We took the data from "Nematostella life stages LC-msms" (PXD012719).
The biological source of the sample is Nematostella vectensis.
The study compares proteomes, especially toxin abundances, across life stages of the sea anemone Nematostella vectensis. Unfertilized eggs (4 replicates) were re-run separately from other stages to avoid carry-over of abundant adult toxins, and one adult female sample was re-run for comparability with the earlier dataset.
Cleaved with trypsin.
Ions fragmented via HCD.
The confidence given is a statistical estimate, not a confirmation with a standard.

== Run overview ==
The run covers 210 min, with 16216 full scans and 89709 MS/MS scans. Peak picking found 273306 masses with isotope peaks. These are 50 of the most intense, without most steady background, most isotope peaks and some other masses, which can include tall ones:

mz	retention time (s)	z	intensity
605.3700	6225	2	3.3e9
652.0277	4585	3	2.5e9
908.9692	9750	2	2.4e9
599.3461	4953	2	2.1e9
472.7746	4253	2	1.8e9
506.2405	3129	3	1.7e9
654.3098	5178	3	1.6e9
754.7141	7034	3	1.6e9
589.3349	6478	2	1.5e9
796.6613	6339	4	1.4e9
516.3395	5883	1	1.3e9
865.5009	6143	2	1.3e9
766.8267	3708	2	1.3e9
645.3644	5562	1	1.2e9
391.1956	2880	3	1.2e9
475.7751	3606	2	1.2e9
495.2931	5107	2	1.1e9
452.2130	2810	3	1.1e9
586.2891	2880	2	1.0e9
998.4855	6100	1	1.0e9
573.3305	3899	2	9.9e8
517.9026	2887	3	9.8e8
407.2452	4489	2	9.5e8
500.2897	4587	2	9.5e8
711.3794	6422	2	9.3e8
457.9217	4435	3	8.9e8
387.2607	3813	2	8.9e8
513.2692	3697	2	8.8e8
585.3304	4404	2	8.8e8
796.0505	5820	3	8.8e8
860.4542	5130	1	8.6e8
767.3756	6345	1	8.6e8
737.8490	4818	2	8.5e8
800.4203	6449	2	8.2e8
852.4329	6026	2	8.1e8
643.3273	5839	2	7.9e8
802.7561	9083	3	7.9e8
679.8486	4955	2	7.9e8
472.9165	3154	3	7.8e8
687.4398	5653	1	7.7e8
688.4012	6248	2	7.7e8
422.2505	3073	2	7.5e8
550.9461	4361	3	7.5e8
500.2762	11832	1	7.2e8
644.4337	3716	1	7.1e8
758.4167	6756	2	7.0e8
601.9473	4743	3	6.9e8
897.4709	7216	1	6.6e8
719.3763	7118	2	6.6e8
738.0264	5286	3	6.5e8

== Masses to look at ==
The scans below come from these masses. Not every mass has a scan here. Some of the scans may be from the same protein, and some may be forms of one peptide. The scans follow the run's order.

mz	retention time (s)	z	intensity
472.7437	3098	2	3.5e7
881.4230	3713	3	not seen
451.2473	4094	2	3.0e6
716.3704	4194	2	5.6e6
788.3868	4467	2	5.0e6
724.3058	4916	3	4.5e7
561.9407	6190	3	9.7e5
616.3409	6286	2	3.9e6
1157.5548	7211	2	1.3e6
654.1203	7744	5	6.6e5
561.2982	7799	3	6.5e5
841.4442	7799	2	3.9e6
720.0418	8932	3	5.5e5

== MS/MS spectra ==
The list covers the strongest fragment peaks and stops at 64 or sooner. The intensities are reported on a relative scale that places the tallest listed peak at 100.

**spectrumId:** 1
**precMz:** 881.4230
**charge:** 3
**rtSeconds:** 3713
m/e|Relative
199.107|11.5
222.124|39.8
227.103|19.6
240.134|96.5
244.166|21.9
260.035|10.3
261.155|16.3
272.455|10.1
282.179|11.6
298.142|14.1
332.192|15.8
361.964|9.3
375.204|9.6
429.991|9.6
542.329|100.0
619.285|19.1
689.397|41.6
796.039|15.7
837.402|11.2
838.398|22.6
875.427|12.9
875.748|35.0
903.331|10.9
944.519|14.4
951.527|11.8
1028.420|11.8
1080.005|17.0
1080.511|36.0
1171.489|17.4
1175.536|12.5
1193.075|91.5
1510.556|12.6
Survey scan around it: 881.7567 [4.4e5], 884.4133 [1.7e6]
Peak annotations: none made
Sequence: no peptide assigned

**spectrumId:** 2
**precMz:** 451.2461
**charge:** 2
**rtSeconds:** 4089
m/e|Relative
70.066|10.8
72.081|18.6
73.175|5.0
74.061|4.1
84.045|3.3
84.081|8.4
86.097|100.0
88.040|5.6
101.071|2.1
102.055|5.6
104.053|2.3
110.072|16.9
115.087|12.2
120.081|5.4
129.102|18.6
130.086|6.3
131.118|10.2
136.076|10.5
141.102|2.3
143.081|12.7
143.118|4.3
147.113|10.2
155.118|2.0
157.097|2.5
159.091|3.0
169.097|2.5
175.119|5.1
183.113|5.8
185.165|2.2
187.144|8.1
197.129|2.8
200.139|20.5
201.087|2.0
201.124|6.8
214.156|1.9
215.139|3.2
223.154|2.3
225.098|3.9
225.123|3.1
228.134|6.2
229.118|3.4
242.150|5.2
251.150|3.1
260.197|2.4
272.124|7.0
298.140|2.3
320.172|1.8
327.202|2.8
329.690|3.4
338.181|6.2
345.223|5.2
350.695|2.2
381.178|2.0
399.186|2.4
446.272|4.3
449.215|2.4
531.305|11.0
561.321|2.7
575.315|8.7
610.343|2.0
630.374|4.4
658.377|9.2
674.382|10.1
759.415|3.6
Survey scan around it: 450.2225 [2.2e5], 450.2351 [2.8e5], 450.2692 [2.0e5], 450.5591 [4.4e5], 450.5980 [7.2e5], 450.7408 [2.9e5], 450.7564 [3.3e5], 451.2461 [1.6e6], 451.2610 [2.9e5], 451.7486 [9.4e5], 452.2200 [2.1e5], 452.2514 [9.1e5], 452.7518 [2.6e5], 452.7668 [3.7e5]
Peak annotations:
| m/z | ion |
|---|---|
| 175.119 | y1 +R |
| 345.223 | y3 +GI |
| 531.305 | y4 +W |
| 630.374 | y5 +V |
| 759.415 | y6 +E |
| 143.081 | b2 +AA |
| 272.124 | b3 +E |
| 115.087 | a2 |
| 72.081 | Imm-V |
| 84.045 | Imm-E-H2O |
| 86.097 | Imm-L/I |
| 102.055 | Imm-E |
| 159.091 | Imm-W |
Sequence: AAEVWGIR (favoured, 70%); alternatively another sequence or form (outside chance, 30%)
Protein: Band 7 domain-containing protein (NEMVEDRAFT_v1g91851, A7RSJ6), if the peptide is right

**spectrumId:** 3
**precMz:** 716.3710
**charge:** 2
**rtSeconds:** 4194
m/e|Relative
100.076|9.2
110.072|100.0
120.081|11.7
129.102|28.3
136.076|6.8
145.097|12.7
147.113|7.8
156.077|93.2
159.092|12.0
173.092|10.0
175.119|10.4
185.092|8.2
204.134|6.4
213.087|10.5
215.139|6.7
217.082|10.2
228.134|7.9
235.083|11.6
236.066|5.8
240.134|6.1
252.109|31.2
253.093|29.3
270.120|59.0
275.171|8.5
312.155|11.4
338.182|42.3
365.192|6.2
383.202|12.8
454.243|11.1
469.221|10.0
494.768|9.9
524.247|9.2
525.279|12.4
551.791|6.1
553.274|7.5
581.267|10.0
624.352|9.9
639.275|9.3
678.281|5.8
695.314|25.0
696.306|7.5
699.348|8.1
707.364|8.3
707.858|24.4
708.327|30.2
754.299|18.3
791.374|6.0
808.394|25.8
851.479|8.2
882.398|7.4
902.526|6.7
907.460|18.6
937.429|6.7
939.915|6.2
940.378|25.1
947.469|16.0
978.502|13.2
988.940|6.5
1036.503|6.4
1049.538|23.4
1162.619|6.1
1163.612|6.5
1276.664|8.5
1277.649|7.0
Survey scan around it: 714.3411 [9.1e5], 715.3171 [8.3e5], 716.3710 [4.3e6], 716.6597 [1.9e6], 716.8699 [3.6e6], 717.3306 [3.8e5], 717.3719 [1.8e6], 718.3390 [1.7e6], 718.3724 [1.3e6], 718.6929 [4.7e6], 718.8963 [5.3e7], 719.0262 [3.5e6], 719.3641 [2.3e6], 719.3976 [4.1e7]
Peak annotations:
| m/z | ion |
|---|---|
| 156.077 | y1 +H |
| 270.120 | y2 +N |
| 383.202 | y3 +I |
| 454.243 | y4 +A |
| 525.279 | y5 +A |
| 624.352 | y6 +V |
| 851.479 | y8 +NI |
| 494.768 | y9^2 +H |
| 551.791 | y10^2 +N |
| 217.082 | b2 +DT |
| 581.267 | b5 +LNH |
| 695.314 | b6 +N |
| 808.394 | b7 +I |
| 907.460 | b8 +V |
| 978.502 | b9 +A |
| 1049.538 | b10 +A |
| 1162.619 | b11 +I |
| 1276.664 | b12 +N |
| 252.109 | y2-H2O |
| 253.093 | y2-NH3 |
| 365.192 | y3-H2O |
| 312.155 | b3-H2O |
| 678.281 | b6-NH3 |
| 791.374 | b7-NH3 |
| 553.274 | a5 |
| 707.364 | precursor-H2O^2 |
| 707.858 | precursor-NH3^2 |
| 215.139 | internal TL |
| 228.134 | internal LN |
| 110.072 | Imm-H |
Sequence: DTLNHNIVAAINH (secure, 99%)
Protein: Band 7 domain-containing protein (NEMVEDRAFT_v1g91851, A7RSJ6)

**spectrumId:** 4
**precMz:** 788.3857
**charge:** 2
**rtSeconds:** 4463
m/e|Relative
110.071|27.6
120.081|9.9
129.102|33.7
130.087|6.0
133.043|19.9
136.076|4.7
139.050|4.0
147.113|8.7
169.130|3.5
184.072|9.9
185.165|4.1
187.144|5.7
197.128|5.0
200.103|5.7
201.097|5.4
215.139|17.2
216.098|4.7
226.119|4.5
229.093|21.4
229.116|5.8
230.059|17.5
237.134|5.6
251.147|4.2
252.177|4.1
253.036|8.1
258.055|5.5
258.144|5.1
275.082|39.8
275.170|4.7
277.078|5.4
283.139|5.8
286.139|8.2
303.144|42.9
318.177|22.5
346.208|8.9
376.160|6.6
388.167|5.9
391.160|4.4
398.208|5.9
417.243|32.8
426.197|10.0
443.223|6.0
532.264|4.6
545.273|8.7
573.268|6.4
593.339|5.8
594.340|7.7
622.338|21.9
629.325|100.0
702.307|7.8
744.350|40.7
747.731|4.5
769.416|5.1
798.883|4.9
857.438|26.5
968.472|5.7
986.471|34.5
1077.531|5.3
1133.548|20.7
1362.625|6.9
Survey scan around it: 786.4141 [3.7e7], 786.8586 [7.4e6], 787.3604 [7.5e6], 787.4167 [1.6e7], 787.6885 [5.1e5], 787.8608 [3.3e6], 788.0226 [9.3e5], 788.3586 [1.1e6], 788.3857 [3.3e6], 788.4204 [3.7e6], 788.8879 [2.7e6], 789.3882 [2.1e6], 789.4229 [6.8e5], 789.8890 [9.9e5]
Peak annotations:
| m/z | ion |
|---|---|
| 147.113 | y1 +K |
| 275.170 | y2 +Q |
| 346.208 | y3 +A |
| 417.243 | y4 +A |
| 532.264 | y5 +D |
| 629.325 | y6 +P |
| 744.350 | y7 +D |
| 857.438 | y8 +I |
| 986.471 | y9 +E |
| 1133.548 | y10 +F |
| 215.139 | b2 +LT |
| 443.223 | b4 +NN |
| 129.102 | y1-H2O |
| 130.087 | y1-NH3 |
| 258.144 | y2-NH3 |
| 968.472 | y9-H2O |
| 197.128 | b2-H2O |
| 426.197 | b4-NH3 |
| 573.268 | b5-NH3 |
| 702.307 | b6-NH3 |
| 187.144 | a2 |
| 200.103 | internal AQ |
| 201.097 | internal NN-CO |
| 216.098 | internal TN |
| 229.093 | internal NN |
| 229.116 | internal ID |
| 376.160 | internal NNF |
| 391.160 | internal NFE |
| 120.081 | Imm-F |
Sequence: LTNNFEIDPDAAQK (secure, 99%)
Protein: Vesicle-fusing ATPase (NEMVEDRAFT_v1g171134, A7SJ74)

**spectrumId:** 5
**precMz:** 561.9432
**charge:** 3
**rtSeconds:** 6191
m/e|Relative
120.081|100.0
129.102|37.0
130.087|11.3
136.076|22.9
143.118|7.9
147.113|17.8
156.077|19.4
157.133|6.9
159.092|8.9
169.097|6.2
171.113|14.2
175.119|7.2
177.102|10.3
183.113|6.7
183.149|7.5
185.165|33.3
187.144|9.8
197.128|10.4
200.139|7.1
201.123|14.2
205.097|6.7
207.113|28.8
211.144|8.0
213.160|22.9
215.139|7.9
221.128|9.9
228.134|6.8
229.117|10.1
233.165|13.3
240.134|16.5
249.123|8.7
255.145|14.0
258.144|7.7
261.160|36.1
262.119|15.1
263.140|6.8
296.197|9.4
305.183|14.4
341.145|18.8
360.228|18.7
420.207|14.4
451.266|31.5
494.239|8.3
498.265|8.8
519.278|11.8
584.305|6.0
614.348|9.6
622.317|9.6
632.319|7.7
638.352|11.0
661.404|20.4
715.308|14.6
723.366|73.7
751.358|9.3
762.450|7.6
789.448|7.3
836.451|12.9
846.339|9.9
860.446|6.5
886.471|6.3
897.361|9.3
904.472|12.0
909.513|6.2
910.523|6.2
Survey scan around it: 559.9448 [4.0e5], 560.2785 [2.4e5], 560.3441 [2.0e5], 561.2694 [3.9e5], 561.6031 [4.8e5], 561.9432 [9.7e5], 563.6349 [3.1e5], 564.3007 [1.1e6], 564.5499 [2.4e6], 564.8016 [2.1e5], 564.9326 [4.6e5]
Peak annotations:
| m/z | ion |
|---|---|
| 147.113 | y1 +K |
| 305.183 | y3 +SA |
| 420.207 | y4 +D |
| 519.278 | y5 +V |
| 723.366 | y7 +GF |
| 836.451 | y8 +I |
| 715.308 | b6 |
| 129.102 | y1-H2O |
| 130.087 | y1-NH3 |
| 200.139 | y2-H2O |
| 201.123 | y2-NH3 |
| 341.145 | internal PEN |
| 120.081 | Imm-F |
Sequence: LC[+57.0215]TPENMIGFVDSAK as its M+2 isotope (probable, 85%); alternatively another sequence or form (outside chance, 15%)
Protein: Vesicle-fusing ATPase (NEMVEDRAFT_v1g171134, A7SJ74)

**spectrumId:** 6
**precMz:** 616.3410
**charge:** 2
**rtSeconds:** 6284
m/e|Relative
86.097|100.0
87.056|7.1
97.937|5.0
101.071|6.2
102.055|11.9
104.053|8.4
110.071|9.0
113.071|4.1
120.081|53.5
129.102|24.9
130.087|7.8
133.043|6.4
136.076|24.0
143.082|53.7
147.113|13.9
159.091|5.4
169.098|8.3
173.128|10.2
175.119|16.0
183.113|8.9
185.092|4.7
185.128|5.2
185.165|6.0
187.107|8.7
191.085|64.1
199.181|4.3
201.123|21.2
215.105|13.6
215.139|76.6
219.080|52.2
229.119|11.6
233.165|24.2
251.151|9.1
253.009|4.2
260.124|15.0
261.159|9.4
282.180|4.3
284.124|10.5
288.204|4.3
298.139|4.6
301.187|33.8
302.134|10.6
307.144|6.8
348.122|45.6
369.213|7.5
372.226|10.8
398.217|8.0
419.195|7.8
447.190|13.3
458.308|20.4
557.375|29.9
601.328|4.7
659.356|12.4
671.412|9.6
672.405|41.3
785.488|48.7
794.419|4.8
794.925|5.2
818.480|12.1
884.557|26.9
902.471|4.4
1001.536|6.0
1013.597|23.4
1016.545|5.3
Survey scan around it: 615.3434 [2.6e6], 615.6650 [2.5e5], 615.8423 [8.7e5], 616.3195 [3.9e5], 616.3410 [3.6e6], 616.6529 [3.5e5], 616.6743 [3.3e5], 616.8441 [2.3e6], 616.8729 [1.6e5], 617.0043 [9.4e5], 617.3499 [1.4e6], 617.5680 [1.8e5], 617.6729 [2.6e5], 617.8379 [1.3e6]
Peak annotations:
| m/z | ion |
|---|---|
| 175.119 | y1 +R |
| 288.204 | y2 +L |
| 458.308 | y4 +GL |
| 557.375 | y5 +V |
| 672.405 | y6 +D |
| 785.488 | y7 +I |
| 884.557 | y8 +V |
| 1013.597 | y9 +E |
| 219.080 | b2 +SM |
| 348.122 | b3 +E |
| 447.190 | b4 +V |
| 191.085 | a2 |
| 419.195 | a4 |
| 201.123 | internal EV-CO |
| 229.119 | internal EV |
| 86.097 | Imm-L/I |
| 102.055 | Imm-E |
| 104.053 | Imm-M |
Sequence: SMEVIDVGLLR (secure, 99%)
Protein: Vesicle-fusing ATPase (NEMVEDRAFT_v1g171134, A7SJ74)
Likely interfering peptide: VDSLFSVIAPGK, charge 2, m/z 616.85; its peaks: y1 147.113, y3 301.187, b3 302.134, y4 372.226, y7 671.412, y8 818.480

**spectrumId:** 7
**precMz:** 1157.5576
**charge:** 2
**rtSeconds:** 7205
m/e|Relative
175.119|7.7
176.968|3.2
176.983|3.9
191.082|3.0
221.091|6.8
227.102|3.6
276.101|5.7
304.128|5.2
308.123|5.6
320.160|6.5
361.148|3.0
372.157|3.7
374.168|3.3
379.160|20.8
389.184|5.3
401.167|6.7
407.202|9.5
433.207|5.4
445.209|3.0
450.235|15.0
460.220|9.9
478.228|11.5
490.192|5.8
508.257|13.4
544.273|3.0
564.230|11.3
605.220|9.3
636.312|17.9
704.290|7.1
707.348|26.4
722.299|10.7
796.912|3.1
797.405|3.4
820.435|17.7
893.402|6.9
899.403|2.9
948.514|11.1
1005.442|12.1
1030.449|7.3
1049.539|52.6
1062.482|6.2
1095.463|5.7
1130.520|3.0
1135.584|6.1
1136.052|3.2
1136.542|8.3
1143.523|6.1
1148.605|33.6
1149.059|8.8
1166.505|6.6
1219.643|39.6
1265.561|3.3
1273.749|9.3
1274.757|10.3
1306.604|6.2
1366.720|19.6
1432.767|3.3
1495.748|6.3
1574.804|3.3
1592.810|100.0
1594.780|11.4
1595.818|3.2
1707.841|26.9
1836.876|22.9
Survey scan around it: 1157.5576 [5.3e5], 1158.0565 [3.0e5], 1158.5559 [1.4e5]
Peak annotations:
| m/z | ion |
|---|---|
| 175.119 | y1 +R |
| 407.202 | y3 +TM |
| 508.257 | y4 +T |
| 636.312 | y5 +Q |
| 707.348 | y6 +A |
| 820.435 | y7 +L |
| 1049.539 | y9 +TQ |
| 1148.605 | y10 +V |
| 1219.643 | y11 +A |
| 1366.720 | y12 +F |
| 1495.748 | y13 +E |
| 1592.810 | y14 +P |
| 796.912 | y14^2 |
| 1707.841 | y15 +D |
| 1836.876 | y16 +E |
| 379.160 | b4 |
| 478.228 | b5 +V |
| 722.299 | b7 +ED |
| 1095.463 | b10 +PEF |
| 1166.505 | b11 +A |
| 1265.561 | b12 +V |
| 1574.804 | y14-H2O |
| 304.128 | b3-H2O |
| 361.148 | b4-H2O |
| 460.220 | b5-H2O |
| 704.290 | b7-H2O |
| 450.235 | a5 |
| 221.091 | internal YG |
| 227.102 | internal PE |
| 308.123 | internal SYG |
| 320.160 | internal YGV |
| 374.168 | internal PEF |
| 401.167 | internal GVED |
| 445.209 | internal PEFA |
| 544.273 | internal PEFAV |
Sequence: ASYGVEDPEFAVTQLAQTTMR (secure, 99%)
Protein: Band 7 domain-containing protein (NEMVEDRAFT_v1g91851, A7RSJ6)

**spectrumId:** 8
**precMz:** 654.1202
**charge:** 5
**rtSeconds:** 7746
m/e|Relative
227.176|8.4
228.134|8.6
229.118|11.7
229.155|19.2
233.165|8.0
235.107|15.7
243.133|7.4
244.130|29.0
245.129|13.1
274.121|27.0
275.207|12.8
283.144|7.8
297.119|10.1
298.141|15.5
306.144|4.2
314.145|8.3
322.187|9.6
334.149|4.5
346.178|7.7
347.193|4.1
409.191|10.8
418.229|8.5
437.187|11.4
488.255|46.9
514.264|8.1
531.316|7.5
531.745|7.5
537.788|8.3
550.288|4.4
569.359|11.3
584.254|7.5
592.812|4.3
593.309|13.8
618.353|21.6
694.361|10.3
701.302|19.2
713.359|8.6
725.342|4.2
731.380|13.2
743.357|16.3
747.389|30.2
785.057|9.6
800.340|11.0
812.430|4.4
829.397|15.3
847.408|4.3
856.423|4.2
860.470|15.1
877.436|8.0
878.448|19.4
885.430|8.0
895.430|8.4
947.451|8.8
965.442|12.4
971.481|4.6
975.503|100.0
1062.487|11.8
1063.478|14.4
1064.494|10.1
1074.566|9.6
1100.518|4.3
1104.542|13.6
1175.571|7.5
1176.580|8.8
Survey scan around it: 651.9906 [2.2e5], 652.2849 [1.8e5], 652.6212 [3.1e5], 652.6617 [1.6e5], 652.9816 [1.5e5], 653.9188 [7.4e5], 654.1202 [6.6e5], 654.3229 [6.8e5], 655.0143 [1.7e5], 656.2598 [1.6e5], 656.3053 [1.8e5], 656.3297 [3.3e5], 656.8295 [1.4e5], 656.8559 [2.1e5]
Peak annotations:
| m/z | ion |
|---|---|
| 275.207 | y2 +KK |
| 731.380 | y6 |
| 878.448 | y7 +F |
| 975.503 | y8 +P |
| 488.255 | y8^2 |
| 1074.566 | y9 +V |
| 537.788 | y9^2 |
| 694.361 | y12^2 +GQQ |
| 1176.580 | y20^2 |
| 274.121 | b3 +MAA |
| 437.187 | b4 +Y |
| 584.254 | b5 +F |
| 592.812 | y10-H2O^2 |
| 593.309 | y10-NH3^2 |
| 409.191 | a4 |
| 306.144 | internal AAY |
| 314.145 | internal GQQ |
| 701.302 | internal PFGFHD |
Sequence: MAAYFTDIFFDHAFSLGQQVPFGFHDKK as its M+2 isotope (probable, 90%)
Protein: Vesicle-fusing ATPase (NEMVEDRAFT_v1g171134, A7SJ74)

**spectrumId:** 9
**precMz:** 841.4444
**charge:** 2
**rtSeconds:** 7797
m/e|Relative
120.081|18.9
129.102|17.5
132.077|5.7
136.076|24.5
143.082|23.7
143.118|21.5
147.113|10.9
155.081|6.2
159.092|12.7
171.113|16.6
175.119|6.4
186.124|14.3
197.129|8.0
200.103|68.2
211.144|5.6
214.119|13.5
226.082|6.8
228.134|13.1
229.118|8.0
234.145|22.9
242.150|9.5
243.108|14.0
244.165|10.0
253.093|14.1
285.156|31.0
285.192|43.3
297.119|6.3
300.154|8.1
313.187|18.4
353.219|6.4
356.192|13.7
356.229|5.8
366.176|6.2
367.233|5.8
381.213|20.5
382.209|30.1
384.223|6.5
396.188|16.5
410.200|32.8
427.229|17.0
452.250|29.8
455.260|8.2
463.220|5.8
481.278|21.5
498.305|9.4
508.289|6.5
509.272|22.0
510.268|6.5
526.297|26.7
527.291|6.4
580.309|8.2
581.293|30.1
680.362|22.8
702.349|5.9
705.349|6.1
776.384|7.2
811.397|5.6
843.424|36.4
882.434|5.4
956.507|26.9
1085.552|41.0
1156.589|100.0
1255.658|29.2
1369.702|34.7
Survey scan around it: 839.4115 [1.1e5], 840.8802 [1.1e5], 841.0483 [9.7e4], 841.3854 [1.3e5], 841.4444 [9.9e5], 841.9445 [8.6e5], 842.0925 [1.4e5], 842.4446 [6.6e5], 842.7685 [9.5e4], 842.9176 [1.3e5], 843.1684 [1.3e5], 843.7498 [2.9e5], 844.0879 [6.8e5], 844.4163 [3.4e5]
Peak annotations:
| m/z | ion |
|---|---|
| 147.113 | y1 +K |
| 234.145 | y2 +S |
| 381.213 | y3 +F |
| 452.250 | y4 +A |
| 581.293 | y5 +E |
| 680.362 | y6 +V |
| 843.424 | y7 +Y |
| 956.507 | y8 +L |
| 1085.552 | y9 +E |
| 1156.589 | y10 +A |
| 1255.658 | y11 +V |
| 1369.702 | y12 +N |
| 143.082 | b2 +AA |
| 200.103 | b3 +G |
| 313.187 | b4 +L |
| 427.229 | b5 +N |
| 526.297 | b6 +V |
| 129.102 | y1-H2O |
| 410.200 | b5-NH3 |
| 508.289 | b6-H2O |
| 509.272 | b6-NH3 |
| 580.309 | b7-NH3 |
| 285.192 | a4 |
| 498.305 | a6 |
| 143.118 | internal GL-CO |
| 171.113 | internal GL |
| 186.124 | internal NV-CO |
| 214.119 | internal NV |
| 228.134 | internal LN |
| 229.118 | internal VE |
| 242.150 | internal AGL |
| 285.156 | internal GLN |
| 300.154 | internal VAE |
| 356.192 | internal AGLN |
| 384.223 | internal GLNV |
| 463.220 | internal YVEA |
| 120.081 | Imm-F |
| 136.076 | Imm-Y |
Sequence: AAGLNVAELYVEAFSK (secure, 99%)
Protein: Band 7 domain-containing protein (NEMVEDRAFT_v1g91851, A7RSJ6)

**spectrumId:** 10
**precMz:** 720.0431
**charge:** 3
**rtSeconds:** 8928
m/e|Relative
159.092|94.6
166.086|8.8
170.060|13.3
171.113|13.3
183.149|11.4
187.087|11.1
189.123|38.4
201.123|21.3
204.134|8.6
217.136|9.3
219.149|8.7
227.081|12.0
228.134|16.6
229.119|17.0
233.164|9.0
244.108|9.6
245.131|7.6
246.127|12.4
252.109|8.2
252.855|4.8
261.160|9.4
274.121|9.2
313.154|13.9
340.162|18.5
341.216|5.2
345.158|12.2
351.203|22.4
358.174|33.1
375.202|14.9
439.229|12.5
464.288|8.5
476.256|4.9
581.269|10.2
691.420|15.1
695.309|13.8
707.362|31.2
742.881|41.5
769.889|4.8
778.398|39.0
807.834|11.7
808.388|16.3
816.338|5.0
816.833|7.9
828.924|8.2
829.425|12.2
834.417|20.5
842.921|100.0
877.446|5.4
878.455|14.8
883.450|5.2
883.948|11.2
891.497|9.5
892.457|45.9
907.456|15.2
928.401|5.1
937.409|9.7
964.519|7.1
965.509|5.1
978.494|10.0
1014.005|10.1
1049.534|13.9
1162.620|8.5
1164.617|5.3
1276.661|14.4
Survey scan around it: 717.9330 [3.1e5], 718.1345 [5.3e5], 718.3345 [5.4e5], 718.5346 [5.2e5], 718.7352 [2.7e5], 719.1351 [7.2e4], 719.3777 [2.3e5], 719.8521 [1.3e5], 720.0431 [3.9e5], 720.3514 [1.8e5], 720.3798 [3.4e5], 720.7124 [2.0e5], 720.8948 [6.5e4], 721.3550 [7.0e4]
Compared with scan 3, this peptide measures about 726.38 Da heavier. The peaks in common include that scan's b5, b6, b7, b8, b9, b10, b11 and b12.
Peak annotations:
| m/z | ion |
|---|---|
| 189.123 | y2 +GI |
| 375.202 | y3 +W |
| 581.269 | b5 |
| 695.309 | b6 +N |
| 808.388 | b7 +I |
| 907.456 | b8 +V |
| 978.494 | b9 +A |
| 1049.534 | b10 +A |
| 1162.620 | b11 +I |
| 1276.661 | b12 +N |
| 707.362 | b13^2 +H |
| 742.881 | b14^2 +A |
| 778.398 | b15^2 +A |
| 842.921 | b16^2 +E |
| 892.457 | b17^2 +V |
| 1014.005 | b19^2 +WG |
| 171.113 | y2-H2O |
| 769.889 | b15-NH3^2 |
| 834.417 | b16-NH3^2 |
| 883.450 | b17-H2O^2 |
| 883.948 | b17-NH3^2 |
| 201.123 | internal EV-CO |
| 228.134 | internal LN |
| 229.119 | internal EV |
| 244.108 | internal WG |
| 252.109 | internal NH |
| 159.092 | Imm-W |
Sequence: DTLNHNIVAAINHAAEVWGI (secure, 98%)
Protein: Band 7 domain-containing protein (NEMVEDRAFT_v1g91851, A7RSJ6)

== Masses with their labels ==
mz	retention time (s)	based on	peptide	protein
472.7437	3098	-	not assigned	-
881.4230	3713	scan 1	not assigned	-
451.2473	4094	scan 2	AAEVWGIR (uncertain)	Band 7 domain-containing protein (A7RSJ6), if the peptide is right
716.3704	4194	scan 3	DTLNHNIVAAINH	Band 7 domain-containing protein (A7RSJ6)
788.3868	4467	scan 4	LTNNFEIDPDAAQK	Vesicle-fusing ATPase (A7SJ74)
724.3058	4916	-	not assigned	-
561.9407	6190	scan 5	LC[+57.0215]TPENMIGFVDSAK as its M+2 isotope	Vesicle-fusing ATPase (A7SJ74)
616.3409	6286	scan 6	SMEVIDVGLLR	Vesicle-fusing ATPase (A7SJ74)
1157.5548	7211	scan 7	ASYGVEDPEFAVTQLAQTTMR	Band 7 domain-containing protein (A7RSJ6)
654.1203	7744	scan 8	MAAYFTDIFFDHAFSLGQQVPFGFHDKK as its M+2 isotope	Vesicle-fusing ATPase (A7SJ74)
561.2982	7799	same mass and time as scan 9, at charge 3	AAGLNVAELYVEAFSK	Band 7 domain-containing protein (A7RSJ6)
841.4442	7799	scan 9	AAGLNVAELYVEAFSK	Band 7 domain-containing protein (A7RSJ6)
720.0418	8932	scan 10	DTLNHNIVAAINHAAEVWGI	Band 7 domain-containing protein (A7RSJ6)

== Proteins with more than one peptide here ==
- Scans 3, 7, 9 and 10: 4 peptides of Band 7 domain-containing protein (NEMVEDRAFT_v1g91851, A7RSJ6). These scans cover residues 18-38, 54-73 and 176-191 of its 223 residues. Scan 2 may belong here too.
- Scans 4, 5, 6 and 8: 4 peptides of Vesicle-fusing ATPase (NEMVEDRAFT_v1g171134, A7SJ74). These scans cover residues 116-143, 151-161, 458-471 and 566-580 of its 743 residues.